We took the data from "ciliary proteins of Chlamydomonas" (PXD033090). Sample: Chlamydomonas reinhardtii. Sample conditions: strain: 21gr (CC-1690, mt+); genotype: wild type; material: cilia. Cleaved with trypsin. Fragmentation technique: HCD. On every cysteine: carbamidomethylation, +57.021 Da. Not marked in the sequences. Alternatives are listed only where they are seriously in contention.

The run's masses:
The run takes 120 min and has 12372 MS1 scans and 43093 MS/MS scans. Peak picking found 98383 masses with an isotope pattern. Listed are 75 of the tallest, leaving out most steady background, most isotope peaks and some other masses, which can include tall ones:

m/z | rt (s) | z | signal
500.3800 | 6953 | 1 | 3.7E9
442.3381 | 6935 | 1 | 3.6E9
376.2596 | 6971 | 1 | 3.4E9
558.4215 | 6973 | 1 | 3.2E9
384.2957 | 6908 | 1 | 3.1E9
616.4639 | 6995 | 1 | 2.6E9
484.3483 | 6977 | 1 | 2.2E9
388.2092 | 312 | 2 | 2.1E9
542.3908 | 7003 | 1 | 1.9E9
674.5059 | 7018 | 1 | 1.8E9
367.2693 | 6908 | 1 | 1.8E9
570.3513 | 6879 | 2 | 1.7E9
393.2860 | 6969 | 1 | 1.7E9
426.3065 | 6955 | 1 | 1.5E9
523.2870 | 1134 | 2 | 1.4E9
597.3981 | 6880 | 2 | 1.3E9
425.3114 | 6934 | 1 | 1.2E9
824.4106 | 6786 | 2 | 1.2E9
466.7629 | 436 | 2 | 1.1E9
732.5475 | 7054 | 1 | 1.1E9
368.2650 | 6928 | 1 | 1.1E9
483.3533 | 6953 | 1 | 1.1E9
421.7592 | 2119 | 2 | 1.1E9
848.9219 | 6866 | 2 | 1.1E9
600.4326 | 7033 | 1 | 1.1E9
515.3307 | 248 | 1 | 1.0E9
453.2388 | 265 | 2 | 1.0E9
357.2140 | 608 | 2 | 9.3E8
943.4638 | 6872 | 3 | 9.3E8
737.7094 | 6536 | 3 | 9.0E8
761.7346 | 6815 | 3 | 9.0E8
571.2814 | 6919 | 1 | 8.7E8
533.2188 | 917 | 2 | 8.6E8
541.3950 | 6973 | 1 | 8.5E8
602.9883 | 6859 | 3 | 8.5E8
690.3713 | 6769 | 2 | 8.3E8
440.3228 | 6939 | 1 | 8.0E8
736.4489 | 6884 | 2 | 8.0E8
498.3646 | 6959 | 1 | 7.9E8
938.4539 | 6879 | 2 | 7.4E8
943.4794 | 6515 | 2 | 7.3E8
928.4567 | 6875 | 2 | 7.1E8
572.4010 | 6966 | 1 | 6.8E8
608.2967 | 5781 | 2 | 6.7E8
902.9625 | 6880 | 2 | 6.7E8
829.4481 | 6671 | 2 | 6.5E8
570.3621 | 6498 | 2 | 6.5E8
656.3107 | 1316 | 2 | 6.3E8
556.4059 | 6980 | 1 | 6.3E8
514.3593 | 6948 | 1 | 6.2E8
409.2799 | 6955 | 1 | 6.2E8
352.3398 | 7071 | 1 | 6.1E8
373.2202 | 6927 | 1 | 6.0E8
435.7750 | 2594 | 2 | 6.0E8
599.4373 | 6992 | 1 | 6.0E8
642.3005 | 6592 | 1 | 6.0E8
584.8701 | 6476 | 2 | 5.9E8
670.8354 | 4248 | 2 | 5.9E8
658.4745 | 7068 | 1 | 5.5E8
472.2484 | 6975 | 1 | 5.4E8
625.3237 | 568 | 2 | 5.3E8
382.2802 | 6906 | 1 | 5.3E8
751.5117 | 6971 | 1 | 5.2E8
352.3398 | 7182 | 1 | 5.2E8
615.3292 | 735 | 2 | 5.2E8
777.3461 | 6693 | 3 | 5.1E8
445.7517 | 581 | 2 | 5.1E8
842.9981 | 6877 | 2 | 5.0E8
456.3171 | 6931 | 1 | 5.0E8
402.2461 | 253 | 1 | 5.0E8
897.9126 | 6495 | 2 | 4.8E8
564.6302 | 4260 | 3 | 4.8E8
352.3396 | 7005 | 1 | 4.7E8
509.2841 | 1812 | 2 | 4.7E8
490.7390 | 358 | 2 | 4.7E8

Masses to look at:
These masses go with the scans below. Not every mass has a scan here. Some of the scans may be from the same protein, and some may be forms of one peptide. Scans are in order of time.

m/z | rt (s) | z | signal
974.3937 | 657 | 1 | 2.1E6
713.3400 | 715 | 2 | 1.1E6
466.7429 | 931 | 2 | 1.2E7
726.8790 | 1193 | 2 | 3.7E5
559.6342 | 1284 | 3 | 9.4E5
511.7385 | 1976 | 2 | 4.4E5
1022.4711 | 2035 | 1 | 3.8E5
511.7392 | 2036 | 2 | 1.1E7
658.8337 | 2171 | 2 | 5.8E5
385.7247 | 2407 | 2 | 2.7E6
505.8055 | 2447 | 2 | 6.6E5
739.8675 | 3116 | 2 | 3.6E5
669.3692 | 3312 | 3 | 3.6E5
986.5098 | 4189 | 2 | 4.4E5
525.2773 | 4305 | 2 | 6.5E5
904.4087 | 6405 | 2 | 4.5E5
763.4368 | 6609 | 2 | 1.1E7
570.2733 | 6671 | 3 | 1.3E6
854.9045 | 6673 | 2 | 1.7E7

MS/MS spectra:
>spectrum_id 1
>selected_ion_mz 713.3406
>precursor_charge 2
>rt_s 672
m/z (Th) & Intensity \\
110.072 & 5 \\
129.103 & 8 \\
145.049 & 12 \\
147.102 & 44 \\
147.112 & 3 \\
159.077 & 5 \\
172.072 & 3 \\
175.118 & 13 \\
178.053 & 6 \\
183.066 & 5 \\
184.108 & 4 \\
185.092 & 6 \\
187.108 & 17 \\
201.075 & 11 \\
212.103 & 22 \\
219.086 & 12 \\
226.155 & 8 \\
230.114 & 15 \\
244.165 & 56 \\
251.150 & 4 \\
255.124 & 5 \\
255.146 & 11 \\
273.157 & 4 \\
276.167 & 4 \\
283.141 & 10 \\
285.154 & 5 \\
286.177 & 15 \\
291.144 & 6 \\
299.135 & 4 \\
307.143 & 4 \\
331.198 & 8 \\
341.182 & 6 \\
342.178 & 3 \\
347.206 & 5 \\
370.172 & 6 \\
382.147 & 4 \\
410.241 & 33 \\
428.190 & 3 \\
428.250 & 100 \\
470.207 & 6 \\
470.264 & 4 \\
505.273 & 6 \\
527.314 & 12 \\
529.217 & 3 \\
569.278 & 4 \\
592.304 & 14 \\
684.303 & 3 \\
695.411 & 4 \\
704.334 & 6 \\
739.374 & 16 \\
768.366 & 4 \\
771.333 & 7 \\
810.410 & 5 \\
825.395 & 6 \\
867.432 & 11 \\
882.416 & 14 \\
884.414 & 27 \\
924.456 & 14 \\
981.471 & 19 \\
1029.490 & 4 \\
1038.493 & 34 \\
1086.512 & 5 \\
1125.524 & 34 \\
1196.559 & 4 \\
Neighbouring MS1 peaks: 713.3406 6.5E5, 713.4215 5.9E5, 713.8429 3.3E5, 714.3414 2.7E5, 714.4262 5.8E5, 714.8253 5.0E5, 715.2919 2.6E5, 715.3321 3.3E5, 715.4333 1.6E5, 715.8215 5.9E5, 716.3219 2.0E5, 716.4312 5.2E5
Candidate sequences: {"AGTASGGGGAFSGTATR": "99%"}
What each peak is: internal GGG (172.072), y1 (175.118), b3-H2O (212.103), b3 (230.114), y2 (276.167), b4-H2O (283.141), y3 (347.206), b5-H2O (370.172), y5 (505.273), y6 (592.304), parent-H2O++ (704.334), y7 (739.374), y8 (810.410), y9 (867.432), y10 (924.456), y11 (981.471), y12 (1038.493), y13 (1125.524), y14 (1196.559)

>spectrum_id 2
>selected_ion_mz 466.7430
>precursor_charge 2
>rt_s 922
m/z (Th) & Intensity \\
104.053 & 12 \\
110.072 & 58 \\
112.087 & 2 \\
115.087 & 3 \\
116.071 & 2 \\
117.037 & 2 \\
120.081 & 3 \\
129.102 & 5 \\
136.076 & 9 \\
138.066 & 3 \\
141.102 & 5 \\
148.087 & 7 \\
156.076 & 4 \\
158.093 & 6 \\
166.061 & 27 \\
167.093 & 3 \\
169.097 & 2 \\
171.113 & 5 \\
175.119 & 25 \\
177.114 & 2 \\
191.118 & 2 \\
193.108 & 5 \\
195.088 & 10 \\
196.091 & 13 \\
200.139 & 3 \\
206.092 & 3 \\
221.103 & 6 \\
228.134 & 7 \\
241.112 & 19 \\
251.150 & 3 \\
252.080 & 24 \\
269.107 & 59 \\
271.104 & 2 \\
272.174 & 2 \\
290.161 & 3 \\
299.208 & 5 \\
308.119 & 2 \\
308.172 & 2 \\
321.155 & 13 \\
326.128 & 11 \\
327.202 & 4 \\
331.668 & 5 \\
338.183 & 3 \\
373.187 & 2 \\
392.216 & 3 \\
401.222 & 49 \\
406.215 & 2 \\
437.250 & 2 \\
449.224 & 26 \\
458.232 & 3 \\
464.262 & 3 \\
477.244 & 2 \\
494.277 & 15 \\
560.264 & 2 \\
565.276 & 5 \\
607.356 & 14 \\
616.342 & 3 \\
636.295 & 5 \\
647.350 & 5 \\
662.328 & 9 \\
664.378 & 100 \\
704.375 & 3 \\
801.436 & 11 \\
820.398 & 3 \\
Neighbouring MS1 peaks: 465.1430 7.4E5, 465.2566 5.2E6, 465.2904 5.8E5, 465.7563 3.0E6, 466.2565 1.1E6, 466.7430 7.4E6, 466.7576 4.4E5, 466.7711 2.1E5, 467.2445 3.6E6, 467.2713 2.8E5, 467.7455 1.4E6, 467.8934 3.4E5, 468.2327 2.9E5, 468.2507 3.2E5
Candidate sequences: {"MHGLGVYR": "99%"}
What each peak is: imm. M (104.053), imm. H (110.072), imm. R-NH3 (112.087), imm. Y (136.076), y1-NH3 (158.093), internal HG-CO (167.093), internal GL (171.113), y1 (175.119), internal HG (195.088), internal GLG (228.134), a2 (241.112), b2 (269.107), b3-H2O (308.119), internal HGL (308.172), y2-NH3 (321.155), b3 (326.128), internal GLGV (327.202), y2 (338.183), y7++ (401.222), y3 (437.250), parent-NH3++ (458.232), y4-NH3 (477.244), y4 (494.277), y5 (607.356), y6-NH3 (647.350), y6 (664.378), y7 (801.436)

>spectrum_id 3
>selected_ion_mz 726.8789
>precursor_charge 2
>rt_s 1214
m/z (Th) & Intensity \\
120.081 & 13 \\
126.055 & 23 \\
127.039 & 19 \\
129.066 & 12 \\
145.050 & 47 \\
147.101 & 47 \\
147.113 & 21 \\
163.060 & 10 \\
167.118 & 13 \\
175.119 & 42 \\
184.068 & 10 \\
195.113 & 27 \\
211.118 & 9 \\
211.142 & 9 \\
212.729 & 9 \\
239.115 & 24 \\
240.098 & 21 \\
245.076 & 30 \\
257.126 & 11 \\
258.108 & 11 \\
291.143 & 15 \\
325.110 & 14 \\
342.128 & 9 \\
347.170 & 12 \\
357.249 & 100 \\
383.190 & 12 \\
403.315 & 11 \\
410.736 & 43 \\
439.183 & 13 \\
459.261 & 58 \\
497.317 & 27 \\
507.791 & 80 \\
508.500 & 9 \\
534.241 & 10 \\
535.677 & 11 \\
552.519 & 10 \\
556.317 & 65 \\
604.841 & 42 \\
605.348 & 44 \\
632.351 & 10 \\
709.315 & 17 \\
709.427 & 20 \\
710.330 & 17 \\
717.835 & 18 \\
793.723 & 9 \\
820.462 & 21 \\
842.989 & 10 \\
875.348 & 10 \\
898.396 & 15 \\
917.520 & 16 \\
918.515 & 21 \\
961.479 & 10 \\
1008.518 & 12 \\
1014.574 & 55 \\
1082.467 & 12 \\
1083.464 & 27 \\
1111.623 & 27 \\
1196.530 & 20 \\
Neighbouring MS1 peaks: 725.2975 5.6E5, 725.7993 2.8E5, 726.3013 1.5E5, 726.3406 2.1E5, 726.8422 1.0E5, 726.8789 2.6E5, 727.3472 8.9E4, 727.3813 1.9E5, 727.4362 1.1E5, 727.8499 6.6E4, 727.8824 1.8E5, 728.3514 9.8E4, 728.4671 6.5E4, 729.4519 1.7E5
Candidate sequences: {"DEPPPPPPEPPKR": "99%"}
What each peak is: y1 (175.119), b2 (245.076), b3 (342.128), y7++ (410.736), b4 (439.183), y8++ (459.261), y4 (497.317), y9++ (507.791), y10++ (556.317), y11++ (604.841), y11++ isotope (605.348), y7 (820.462), y8 (917.520), y9 (1014.574), y10 (1111.623)

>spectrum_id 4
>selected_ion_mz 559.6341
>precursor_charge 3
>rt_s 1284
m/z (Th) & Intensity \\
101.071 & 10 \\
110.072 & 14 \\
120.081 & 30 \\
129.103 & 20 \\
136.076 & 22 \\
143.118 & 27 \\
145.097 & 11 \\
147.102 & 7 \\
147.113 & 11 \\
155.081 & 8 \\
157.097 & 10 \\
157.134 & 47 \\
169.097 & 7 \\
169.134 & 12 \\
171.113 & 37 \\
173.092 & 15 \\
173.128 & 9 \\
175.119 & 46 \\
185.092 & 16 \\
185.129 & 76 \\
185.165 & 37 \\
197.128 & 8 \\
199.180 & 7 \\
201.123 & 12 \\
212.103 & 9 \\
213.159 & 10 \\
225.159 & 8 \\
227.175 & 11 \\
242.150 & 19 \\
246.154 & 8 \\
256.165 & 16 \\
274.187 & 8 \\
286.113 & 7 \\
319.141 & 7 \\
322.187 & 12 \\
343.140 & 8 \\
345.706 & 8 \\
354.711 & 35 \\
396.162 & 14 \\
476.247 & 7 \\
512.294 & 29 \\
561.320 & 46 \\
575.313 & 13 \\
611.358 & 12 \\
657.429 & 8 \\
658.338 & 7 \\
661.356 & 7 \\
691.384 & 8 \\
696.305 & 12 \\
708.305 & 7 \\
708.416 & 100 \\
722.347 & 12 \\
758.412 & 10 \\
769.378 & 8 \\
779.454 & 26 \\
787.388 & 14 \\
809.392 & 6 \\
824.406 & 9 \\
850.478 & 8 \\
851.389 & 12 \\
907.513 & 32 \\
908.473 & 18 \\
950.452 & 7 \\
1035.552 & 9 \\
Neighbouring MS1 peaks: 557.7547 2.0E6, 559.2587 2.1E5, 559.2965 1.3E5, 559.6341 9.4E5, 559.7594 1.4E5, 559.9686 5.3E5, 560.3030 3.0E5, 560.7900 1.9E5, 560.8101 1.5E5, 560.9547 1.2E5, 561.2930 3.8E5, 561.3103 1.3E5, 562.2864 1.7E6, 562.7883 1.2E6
Candidate sequences: {"LAATGGGGGGAGAAPVTHVR": "99%"}
What each peak is: imm. H (110.072), internal AT-CO (145.097), internal AT-H2O (155.081), a2 (157.134), internal AP (169.097), internal PV-CO (169.134), internal AT (173.092), internal VT-CO (173.128), y1 (175.119), b2 (185.129), internal PV (197.128), internal VT (201.123), b3 (256.165), y2 (274.187), y6-H2O++ (345.706), y6++ (354.711), y4 (512.294), y13++ (575.313), y5 (611.358), y6-NH3 (691.384), y6 (708.416), y7 (779.454), b12-H2O (809.392), y8 (850.478), y9 (907.513)

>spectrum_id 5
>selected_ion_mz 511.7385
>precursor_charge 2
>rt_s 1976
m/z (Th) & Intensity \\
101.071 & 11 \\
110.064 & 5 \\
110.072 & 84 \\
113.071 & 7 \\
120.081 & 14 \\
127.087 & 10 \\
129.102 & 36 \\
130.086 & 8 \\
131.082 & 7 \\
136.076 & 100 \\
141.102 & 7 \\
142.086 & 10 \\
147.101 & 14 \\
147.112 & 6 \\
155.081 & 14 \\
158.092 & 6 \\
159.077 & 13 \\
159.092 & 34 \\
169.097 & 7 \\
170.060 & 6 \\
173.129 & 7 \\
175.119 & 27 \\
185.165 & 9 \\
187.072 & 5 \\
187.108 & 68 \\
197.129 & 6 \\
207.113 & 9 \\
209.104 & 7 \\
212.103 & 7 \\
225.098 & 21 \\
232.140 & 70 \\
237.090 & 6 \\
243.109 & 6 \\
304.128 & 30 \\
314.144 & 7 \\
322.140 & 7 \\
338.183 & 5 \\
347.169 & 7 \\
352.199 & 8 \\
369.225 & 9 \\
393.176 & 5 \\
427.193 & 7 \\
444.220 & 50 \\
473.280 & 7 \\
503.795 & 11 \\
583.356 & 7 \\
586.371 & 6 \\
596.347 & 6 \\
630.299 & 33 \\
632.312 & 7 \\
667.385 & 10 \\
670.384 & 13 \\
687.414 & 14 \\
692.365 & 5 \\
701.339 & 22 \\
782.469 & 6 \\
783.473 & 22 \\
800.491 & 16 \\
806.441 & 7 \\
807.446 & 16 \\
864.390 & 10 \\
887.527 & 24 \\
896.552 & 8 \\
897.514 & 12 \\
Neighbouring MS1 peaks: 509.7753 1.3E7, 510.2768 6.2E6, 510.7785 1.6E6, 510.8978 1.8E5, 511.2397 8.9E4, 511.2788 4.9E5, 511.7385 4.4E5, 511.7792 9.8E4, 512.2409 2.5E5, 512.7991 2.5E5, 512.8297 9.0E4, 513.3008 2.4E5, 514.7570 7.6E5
Candidate sequences: {"GTYAWPDGR": "99%"}
What each peak is: a2 (131.082), imm. Y (136.076), y1-NH3 (158.092), b2 (159.077), imm. W (159.092), y1 (175.119), y2 (232.140), b3-H2O (304.128), b3 (322.140), y3 (347.169), b4 (393.176), y4-NH3 (427.193), y4 (444.220), y5 (630.299), y6 (701.339)

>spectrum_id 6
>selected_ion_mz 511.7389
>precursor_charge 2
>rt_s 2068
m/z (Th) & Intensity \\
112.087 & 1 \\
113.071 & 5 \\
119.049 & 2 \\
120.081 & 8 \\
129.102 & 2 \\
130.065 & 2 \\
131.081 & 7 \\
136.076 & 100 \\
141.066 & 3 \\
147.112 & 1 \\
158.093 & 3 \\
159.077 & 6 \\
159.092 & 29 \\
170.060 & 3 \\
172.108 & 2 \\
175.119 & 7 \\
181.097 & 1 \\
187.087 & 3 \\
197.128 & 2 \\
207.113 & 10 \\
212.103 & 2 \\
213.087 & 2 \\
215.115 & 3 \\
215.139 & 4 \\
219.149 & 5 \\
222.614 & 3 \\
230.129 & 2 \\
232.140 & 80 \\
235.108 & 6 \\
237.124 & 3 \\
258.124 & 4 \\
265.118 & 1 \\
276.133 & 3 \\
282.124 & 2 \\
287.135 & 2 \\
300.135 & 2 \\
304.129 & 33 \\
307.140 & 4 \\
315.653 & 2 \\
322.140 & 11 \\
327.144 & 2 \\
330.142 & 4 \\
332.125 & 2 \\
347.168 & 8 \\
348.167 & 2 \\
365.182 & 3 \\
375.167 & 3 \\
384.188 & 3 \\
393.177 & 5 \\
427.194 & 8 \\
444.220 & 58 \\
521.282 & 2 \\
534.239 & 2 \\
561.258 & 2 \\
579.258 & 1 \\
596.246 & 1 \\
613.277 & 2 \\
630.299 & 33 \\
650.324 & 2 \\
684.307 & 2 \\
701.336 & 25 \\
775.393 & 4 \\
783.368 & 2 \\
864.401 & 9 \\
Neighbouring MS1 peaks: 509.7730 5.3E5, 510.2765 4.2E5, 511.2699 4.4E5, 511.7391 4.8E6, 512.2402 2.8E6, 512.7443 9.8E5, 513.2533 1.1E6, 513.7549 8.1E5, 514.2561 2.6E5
The same precursor as scan 5, but 2 min later. Shared peaks include scan 5's b3, b4, y1, y2, y3, y4, y5 and y6.
Candidate sequences: {"GTYAWPDGR": "99%"}
What each peak is: imm. R-NH3 (112.087), a2 (131.081), imm. Y (136.076), b2-H2O (141.066), y1-NH3 (158.093), b2 (159.077), imm. W (159.092), y1 (175.119), internal YA-CO (207.113), internal PD (213.087), y2-NH3 (215.115), y4++ (222.614), internal AW-CO (230.129), y2 (232.140), internal YA (235.108), internal TY-CO (237.124), internal AW (258.124), internal TY (265.118), b3-H2O (304.129), y5-NH3++ (307.140), y5++ (315.653), b3 (322.140), y3-NH3 (330.142), y3 (347.168), a4 (365.182), b4-H2O (375.167), b4 (393.177), y4-NH3 (427.194), y4 (444.220), b5 (579.258), y5-NH3 (613.277), y5 (630.299), y6-NH3 (684.307), y6 (701.336), y7 (864.401)

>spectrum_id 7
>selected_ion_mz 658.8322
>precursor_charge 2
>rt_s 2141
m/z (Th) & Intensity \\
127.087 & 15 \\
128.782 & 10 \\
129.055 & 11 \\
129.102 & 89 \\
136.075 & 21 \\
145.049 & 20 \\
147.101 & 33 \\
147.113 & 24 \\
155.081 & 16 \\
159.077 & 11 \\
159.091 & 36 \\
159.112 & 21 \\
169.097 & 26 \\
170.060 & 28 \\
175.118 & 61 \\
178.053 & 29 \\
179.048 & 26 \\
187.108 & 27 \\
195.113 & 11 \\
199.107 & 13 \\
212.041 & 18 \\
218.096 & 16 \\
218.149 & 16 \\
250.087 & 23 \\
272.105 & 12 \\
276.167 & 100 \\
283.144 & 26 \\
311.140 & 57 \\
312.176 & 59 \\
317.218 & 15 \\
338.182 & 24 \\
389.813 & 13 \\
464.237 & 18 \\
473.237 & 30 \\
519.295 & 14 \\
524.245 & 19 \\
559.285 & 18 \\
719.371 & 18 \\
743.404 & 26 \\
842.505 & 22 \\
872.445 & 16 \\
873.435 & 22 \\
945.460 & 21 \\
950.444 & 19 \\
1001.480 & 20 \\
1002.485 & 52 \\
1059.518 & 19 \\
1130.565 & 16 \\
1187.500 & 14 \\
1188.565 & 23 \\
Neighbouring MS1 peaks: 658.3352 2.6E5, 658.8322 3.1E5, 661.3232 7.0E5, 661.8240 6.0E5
Candidate sequences: {"VSAGGPEAEAMVAK": "99%"}
What each peak is: y1-H2O (129.102), y1 (147.113), a2 (159.112), b2-H2O (169.097), b2 (187.108), y2 (218.149), y3 (317.218), y9-H2O++ (464.237), y9++ (473.237), y5 (519.295), y7 (719.371), y9 (945.460), y10 (1002.485), y11 (1059.518), y12 (1130.565)

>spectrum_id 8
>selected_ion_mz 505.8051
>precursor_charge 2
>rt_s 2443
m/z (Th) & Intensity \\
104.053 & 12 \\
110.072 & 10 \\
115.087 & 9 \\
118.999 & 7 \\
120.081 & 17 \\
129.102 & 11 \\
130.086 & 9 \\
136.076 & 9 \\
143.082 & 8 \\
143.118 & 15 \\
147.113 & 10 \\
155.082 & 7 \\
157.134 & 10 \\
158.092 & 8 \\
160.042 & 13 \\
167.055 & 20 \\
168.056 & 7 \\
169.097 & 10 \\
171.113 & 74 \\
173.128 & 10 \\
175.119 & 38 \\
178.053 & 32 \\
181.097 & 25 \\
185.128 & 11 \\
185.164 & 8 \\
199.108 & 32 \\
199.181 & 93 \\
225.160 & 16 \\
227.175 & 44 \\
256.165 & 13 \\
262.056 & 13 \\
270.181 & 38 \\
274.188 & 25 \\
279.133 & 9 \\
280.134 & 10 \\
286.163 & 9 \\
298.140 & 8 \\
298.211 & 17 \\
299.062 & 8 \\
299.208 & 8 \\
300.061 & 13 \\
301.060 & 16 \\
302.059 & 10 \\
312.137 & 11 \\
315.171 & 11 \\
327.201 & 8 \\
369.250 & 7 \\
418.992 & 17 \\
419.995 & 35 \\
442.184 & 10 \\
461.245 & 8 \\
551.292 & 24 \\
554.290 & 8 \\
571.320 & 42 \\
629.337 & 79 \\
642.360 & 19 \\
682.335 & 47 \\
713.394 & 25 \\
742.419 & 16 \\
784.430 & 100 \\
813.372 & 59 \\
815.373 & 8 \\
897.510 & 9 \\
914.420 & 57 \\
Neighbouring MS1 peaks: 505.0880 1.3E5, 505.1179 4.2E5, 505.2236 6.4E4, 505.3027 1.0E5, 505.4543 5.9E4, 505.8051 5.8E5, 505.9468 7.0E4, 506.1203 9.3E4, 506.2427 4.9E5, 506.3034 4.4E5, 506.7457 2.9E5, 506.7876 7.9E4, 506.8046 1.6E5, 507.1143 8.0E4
Candidate sequences: {"ILAAAPAEVR": "99%"}
What each peak is: y1-NH3 (158.092), y1 (175.119), a2 (199.181), b2 (227.175), internal LAA (256.165), y2 (274.188), y5++ (286.163), internal PAE (298.140), b3 (298.211), internal LAAA (327.201), b4 (369.250), y5-NH3 (554.290), y5 (571.320), y6 (642.360), y7 (713.394), y8 (784.430), y9 (897.510)
Apparently also in the isolation window: GLVIPAQGTR, charge 2, m/z 506.30; its peaks: b2 (171.113), b3 (270.181), y4 (461.245), y6 (629.337), y7 (742.419)

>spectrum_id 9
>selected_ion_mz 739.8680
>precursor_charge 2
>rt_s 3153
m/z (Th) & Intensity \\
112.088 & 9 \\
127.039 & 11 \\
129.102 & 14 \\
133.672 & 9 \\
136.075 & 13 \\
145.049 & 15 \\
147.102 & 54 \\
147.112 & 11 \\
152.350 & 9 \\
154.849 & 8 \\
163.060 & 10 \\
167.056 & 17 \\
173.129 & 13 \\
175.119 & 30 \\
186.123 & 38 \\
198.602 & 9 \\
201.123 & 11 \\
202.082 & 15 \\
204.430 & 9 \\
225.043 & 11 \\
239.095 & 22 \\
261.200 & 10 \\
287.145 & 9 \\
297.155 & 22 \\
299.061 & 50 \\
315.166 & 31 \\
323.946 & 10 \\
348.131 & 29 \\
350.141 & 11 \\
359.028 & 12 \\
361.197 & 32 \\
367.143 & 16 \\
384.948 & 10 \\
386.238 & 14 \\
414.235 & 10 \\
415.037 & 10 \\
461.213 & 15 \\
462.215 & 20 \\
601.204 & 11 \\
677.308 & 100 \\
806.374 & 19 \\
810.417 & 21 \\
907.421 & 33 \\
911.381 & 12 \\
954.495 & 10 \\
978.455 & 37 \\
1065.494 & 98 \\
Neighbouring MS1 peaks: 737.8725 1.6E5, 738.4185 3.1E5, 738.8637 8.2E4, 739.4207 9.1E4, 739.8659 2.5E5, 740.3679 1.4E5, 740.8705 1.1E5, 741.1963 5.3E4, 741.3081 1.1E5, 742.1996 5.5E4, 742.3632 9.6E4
Candidate sequences: {"LSNVSATSSAAEWR": "99%"}
What each peak is: imm. R-NH3 (112.088), a2 (173.129), y1 (175.119), b2 (201.123), b3-H2O (297.155), b3 (315.166), y2 (361.197), a4 (386.238), b4 (414.235), y7 (806.374), y8 (907.421), y9 (978.455), y10 (1065.494)

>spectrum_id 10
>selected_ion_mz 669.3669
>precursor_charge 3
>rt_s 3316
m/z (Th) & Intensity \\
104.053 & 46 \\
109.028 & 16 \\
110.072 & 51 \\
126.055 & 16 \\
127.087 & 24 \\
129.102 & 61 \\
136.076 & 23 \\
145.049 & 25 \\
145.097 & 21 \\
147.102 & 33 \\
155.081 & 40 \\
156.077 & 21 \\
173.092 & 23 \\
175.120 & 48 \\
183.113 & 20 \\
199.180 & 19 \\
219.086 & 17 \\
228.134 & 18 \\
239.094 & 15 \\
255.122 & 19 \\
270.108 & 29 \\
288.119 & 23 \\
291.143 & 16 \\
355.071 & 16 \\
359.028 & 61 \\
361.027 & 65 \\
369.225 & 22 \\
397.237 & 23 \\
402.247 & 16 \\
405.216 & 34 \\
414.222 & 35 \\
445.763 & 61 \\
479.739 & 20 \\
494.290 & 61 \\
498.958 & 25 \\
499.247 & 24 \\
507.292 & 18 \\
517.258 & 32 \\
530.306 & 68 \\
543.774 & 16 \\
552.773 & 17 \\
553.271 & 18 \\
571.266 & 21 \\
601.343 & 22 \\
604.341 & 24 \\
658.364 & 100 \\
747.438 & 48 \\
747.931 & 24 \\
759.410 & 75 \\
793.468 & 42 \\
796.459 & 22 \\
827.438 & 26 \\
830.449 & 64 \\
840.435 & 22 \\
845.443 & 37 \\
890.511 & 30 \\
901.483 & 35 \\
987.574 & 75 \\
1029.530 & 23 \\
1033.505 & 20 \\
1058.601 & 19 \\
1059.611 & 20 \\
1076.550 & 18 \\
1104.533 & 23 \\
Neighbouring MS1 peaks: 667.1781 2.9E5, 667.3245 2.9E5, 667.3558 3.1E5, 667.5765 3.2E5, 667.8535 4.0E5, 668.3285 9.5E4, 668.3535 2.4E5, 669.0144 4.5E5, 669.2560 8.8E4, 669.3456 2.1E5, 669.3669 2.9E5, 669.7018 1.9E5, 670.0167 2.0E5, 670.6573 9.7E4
Candidate sequences: {"ATDAGPPPVAAAPPPAAGKPPR": "90%"}
What each peak is: a2 (145.097), b2-H2O (155.081), b2 (173.092), y1 (175.120), b3-H2O (270.108), b3 (288.119), y3 (369.225), y8++ (397.237), y9++ (445.763), y10++ (494.290), internal PPVAAA (507.292), y16++ (747.438), y8 (793.468), y10 (987.574), y11 (1058.601), y11 isotope (1059.611)
Apparently also in the isolation window: RAGAVTSTTMGAAATGAGALNR, charge 3, m/z 669.02; its peaks: y3 (402.247), y5 (530.306), y6 (601.343), y7 (658.364), y8 (759.410), y9 (830.449), b9 (845.443), y10 (901.483), b11 (1033.505)

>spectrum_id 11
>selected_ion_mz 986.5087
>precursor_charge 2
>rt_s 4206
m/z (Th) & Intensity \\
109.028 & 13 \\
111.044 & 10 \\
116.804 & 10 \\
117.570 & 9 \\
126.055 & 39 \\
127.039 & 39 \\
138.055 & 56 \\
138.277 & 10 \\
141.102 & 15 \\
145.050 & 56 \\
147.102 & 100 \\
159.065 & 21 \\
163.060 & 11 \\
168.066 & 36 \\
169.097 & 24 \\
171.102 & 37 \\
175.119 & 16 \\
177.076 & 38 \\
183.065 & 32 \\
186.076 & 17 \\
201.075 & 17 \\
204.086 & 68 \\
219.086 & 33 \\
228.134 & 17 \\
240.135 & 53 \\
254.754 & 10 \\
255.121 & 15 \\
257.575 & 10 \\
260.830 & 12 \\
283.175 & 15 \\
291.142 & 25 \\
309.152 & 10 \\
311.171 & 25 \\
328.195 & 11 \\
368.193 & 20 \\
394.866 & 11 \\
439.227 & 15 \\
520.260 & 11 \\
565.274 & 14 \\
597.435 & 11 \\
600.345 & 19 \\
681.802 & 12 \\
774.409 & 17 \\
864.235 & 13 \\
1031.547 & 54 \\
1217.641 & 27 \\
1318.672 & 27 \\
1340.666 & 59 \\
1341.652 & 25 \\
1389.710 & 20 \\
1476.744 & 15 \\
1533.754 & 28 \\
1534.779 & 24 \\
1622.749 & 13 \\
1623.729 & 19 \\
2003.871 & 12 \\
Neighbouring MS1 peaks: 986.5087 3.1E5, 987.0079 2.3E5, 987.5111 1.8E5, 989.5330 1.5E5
Candidate sequences: {"APAAQGSATSVGSLSSPVSAAR": "99%"}
What each peak is: a2 (141.102), b2 (169.097), y1 (175.119), b3 (240.135), a4 (283.175), b4 (311.171), internal PAAQ (368.193), b5 (439.227), b7-H2O (565.274), y6 (600.345), y8 (774.409), y11 (1031.547), y13 (1217.641), y14 (1318.672), y15 (1389.710), y16 (1476.744)

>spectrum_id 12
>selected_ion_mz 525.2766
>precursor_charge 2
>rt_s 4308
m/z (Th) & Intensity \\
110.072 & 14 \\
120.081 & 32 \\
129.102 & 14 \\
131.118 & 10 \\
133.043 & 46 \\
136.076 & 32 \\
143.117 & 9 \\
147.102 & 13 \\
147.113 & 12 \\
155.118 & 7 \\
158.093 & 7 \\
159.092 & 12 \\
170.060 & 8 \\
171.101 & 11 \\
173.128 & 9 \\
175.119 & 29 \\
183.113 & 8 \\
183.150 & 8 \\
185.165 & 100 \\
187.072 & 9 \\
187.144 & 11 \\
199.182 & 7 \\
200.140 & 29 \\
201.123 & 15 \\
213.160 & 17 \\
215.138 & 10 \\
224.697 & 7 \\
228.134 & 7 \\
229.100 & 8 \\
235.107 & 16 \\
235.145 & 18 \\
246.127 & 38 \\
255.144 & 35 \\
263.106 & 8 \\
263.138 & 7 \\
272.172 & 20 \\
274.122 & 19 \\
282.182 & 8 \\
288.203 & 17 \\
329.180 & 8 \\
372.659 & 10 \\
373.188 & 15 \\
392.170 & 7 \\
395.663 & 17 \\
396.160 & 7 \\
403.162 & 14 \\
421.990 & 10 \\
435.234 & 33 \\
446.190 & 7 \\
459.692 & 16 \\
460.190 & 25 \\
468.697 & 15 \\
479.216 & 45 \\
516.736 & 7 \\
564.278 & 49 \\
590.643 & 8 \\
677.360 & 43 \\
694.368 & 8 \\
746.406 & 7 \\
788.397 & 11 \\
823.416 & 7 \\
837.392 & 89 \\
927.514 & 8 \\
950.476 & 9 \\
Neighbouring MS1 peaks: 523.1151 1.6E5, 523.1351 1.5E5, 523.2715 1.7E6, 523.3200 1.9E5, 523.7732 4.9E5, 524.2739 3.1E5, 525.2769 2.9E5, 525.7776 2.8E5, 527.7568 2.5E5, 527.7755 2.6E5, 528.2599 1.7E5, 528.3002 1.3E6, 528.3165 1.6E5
Candidate sequences: {"VLCIEYPR": "99%"}
What each peak is: imm. C(cam) (133.043), imm. Y (136.076), y1-NH3 (158.093), y1 (175.119), a2 (185.165), b2 (213.160), internal LC-CO (246.127), y2-NH3 (255.144), y2 (272.172), internal LC (274.122), b3 (373.188), internal CIE (403.162), y3 (435.234), y4 (564.278), y5 (677.360), y6 (837.392), y7 (950.476)

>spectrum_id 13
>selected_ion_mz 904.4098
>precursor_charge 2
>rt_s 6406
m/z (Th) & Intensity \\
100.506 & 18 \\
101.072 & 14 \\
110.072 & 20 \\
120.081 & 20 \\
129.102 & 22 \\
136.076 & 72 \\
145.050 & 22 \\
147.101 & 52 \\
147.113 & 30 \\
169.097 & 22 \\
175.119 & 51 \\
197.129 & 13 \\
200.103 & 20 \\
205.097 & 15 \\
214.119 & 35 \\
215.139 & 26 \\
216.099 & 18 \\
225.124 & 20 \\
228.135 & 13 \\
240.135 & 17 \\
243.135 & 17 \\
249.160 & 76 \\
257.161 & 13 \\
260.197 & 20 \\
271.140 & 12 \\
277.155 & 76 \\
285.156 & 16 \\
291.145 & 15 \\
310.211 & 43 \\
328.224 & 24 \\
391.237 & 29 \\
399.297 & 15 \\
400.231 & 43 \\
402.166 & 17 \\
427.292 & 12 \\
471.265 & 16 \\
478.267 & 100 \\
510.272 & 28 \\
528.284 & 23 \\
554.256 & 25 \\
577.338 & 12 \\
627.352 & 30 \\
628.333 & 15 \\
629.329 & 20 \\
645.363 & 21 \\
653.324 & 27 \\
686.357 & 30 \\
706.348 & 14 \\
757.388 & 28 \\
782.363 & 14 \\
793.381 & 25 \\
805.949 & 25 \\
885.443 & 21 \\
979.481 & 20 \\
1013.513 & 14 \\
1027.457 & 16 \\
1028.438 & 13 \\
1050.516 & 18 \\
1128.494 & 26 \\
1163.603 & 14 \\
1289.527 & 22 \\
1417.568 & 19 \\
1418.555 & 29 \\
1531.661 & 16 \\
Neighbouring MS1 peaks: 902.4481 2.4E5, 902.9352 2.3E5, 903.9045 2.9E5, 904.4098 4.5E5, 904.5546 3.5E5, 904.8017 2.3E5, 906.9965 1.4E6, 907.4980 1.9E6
Candidate sequences: {"YLLECTNMEVTYDR at M+1": "99%"}
What each peak is: imm. Y (136.076), y1 (175.119), a2 (249.160), b2 (277.155), y4 (554.256), y5 (653.324), y6 (782.363), y8 (1027.457), y9 (1128.494), y11 (1417.568)

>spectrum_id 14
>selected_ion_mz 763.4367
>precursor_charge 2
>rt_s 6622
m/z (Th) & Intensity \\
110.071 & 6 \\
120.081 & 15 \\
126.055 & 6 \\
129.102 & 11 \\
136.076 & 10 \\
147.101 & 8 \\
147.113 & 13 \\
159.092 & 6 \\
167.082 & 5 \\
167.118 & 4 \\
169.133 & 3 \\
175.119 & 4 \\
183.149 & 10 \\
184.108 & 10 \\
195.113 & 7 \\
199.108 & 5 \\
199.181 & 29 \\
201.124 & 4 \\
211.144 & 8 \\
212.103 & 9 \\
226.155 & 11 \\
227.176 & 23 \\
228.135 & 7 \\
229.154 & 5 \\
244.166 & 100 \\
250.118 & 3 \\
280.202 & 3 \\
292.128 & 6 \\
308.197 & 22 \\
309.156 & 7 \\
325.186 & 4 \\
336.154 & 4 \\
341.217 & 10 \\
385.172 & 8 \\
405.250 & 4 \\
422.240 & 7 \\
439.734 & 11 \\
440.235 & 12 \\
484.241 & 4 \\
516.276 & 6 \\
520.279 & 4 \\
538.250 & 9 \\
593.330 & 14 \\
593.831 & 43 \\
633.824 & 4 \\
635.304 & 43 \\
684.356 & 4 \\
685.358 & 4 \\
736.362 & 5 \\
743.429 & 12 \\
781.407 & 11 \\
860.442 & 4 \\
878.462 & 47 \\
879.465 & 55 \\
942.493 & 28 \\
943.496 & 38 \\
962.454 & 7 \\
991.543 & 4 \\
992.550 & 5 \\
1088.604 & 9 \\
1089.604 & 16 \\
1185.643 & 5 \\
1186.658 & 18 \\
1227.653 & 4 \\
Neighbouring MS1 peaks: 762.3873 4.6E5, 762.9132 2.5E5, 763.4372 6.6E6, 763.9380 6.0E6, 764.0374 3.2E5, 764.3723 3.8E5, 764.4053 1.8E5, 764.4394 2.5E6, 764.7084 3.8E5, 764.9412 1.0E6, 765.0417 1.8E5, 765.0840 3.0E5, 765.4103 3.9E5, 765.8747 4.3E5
Candidate sequences: {"LLNPPLPPPVEDPK": "99%"}
What each peak is: y1-H2O (129.102), y1 (147.113), a2 (199.181), y2-H2O (226.155), b2 (227.176), y2 (244.166), internal PPL (308.197), internal NPP (309.156), internal LNP (325.186), b3 (341.217), internal PPLP (405.250), internal LNPP (422.240), y8++ (439.734), internal PPPVE (520.279), internal PPVED (538.250), y11++ (593.330), internal PPPVED (635.304), y6 (684.356), y7 (781.407), y8-H2O (860.442), y8 (878.462), y9 (991.543), y9 isotope (992.550), y10 (1088.604), y11 (1185.643)

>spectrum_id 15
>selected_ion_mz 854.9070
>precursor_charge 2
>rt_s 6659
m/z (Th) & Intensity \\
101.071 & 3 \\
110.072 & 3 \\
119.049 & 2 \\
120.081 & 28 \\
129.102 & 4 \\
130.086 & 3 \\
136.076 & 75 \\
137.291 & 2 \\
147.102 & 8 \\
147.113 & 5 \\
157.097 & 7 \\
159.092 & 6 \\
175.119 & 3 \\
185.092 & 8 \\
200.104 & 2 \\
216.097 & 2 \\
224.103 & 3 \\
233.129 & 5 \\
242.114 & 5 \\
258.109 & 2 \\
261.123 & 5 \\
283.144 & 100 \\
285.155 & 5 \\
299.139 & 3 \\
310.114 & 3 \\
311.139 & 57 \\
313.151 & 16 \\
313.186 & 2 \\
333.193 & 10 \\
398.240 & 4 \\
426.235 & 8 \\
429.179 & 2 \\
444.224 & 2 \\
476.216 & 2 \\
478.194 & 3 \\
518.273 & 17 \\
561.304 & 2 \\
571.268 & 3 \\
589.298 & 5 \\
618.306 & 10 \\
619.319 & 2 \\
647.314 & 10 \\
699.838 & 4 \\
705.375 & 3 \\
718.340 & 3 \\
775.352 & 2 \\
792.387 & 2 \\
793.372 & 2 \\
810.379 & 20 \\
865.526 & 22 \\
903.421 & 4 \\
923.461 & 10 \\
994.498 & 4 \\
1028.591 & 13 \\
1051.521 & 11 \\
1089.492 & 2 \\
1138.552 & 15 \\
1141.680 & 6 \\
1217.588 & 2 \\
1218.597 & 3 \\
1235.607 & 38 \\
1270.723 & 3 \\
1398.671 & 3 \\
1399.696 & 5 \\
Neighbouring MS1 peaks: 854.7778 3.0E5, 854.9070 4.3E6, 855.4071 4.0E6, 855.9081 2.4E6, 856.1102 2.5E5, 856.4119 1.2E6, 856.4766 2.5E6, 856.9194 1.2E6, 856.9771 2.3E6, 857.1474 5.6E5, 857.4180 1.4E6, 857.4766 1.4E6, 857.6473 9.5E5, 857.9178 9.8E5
Candidate sequences: {"FYYPSGAIYEGQWK": "99%"}
What each peak is: imm. Q (101.071), imm. F (120.081), y1-H2O (129.102), y1-NH3 (130.086), imm. Y (136.076), y1 (147.113), internal PS-CO (157.097), imm. W (159.092), internal PS (185.092), internal SGA (216.097), internal PSG-H2O (224.103), internal YP-CO (233.129), internal PSG (242.114), internal YP (261.123), a2 (283.144), b2 (311.139), internal PSGA (313.151), y2 (333.193), internal PSGAI (426.235), y3-NH3 (444.224), internal YEGQ (478.194), y4 (518.273), internal PSGAIY (589.298), y11++ (618.306), y5 (647.314), y12++ (699.838), y6 (810.379), y7 (923.461), y8 (994.498), y9 (1051.521), y10 (1138.552), y11-H2O (1217.588), y11-H2O isotope (1218.597), y11 (1235.607), y12 (1398.671)

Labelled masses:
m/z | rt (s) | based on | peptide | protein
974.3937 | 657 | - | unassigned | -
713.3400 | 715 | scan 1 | AGTASGGGGAFSGTATR | VIT domain-containing protein (A0A2K3DQQ3)
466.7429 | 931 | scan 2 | MHGLGVYR | Central apparatus associated protein C1a-18 (Q45QX6)
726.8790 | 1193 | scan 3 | DEPPPPPPEPPKR | Central apparatus associated protein C1a-18 (Q45QX6)
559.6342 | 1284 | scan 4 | LAATGGGGGGAGAAPVTHVR | VIT domain-containing protein (A0A2K3DQQ3)
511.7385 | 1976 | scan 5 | GTYAWPDGR | Central apparatus associated protein C1a-18 (Q45QX6)
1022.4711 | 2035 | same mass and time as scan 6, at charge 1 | GTYAWPDGR | Central apparatus associated protein C1a-18 (Q45QX6)
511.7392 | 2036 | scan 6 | GTYAWPDGR | Central apparatus associated protein C1a-18 (Q45QX6)
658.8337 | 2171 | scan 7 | VSAGGPEAEAMVAK | Magnesium transporter MgtE intracellular domain-containing protein (A0A2K3DKC8)
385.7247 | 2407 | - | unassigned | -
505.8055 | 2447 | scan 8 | ILAAAPAEVR | Magnesium transporter MgtE intracellular domain-containing protein (A0A2K3DKC8)
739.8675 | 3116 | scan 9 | LSNVSATSSAAEWR | VIT domain-containing protein (A0A2K3DQQ3)
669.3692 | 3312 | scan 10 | ATDAGPPPVAAAPPPAAGKPPR | Magnesium transporter MgtE intracellular domain-containing protein (A0A2K3DKC8)
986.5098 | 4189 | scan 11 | APAAQGSATSVGSLSSPVSAAR | VIT domain-containing protein (A0A2K3DQQ3)
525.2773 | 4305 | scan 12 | VLCIEYPR | Magnesium transporter MgtE intracellular domain-containing protein (A0A2K3DKC8)
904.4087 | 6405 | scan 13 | YLLECTNMEVTYDR at M+1 | Magnesium transporter MgtE intracellular domain-containing protein (A0A2K3DKC8)
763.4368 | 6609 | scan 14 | LLNPPLPPPVEDPK | Central apparatus associated protein C1a-18 (Q45QX6)
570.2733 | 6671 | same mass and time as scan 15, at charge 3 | FYYPSGAIYEGQWK | Central apparatus associated protein C1a-18 (Q45QX6)
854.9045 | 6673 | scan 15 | FYYPSGAIYEGQWK | Central apparatus associated protein C1a-18 (Q45QX6)

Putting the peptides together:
- Scans 1, 4, 9 and 11: 4 peptides of VIT domain-containing protein (CHLRE_06g297800v5, A0A2K3DQQ3). These scans cover residues 432-453, 793-829 and 2449-2462 of its 2699 residues.
- Scans 2, 3, 5, 6, 14 and 15: 5 peptides of Central apparatus associated protein C1a-18 (CHLRE_17g729850v5, Q45QX6). These scans cover residues 25-52, 61-73, 124-132 and 143-150 of its 173 residues.
- Scans 7, 8, 10, 12 and 13: 5 peptides of Magnesium transporter MgtE intracellular domain-containing protein (CHLRE_07g337582v5, A0A2K3DKC8). These scans cover residues 1017-1030, 1222-1231, 1616-1637, 2058-2065 and 2435-2448 of its 2611 residues.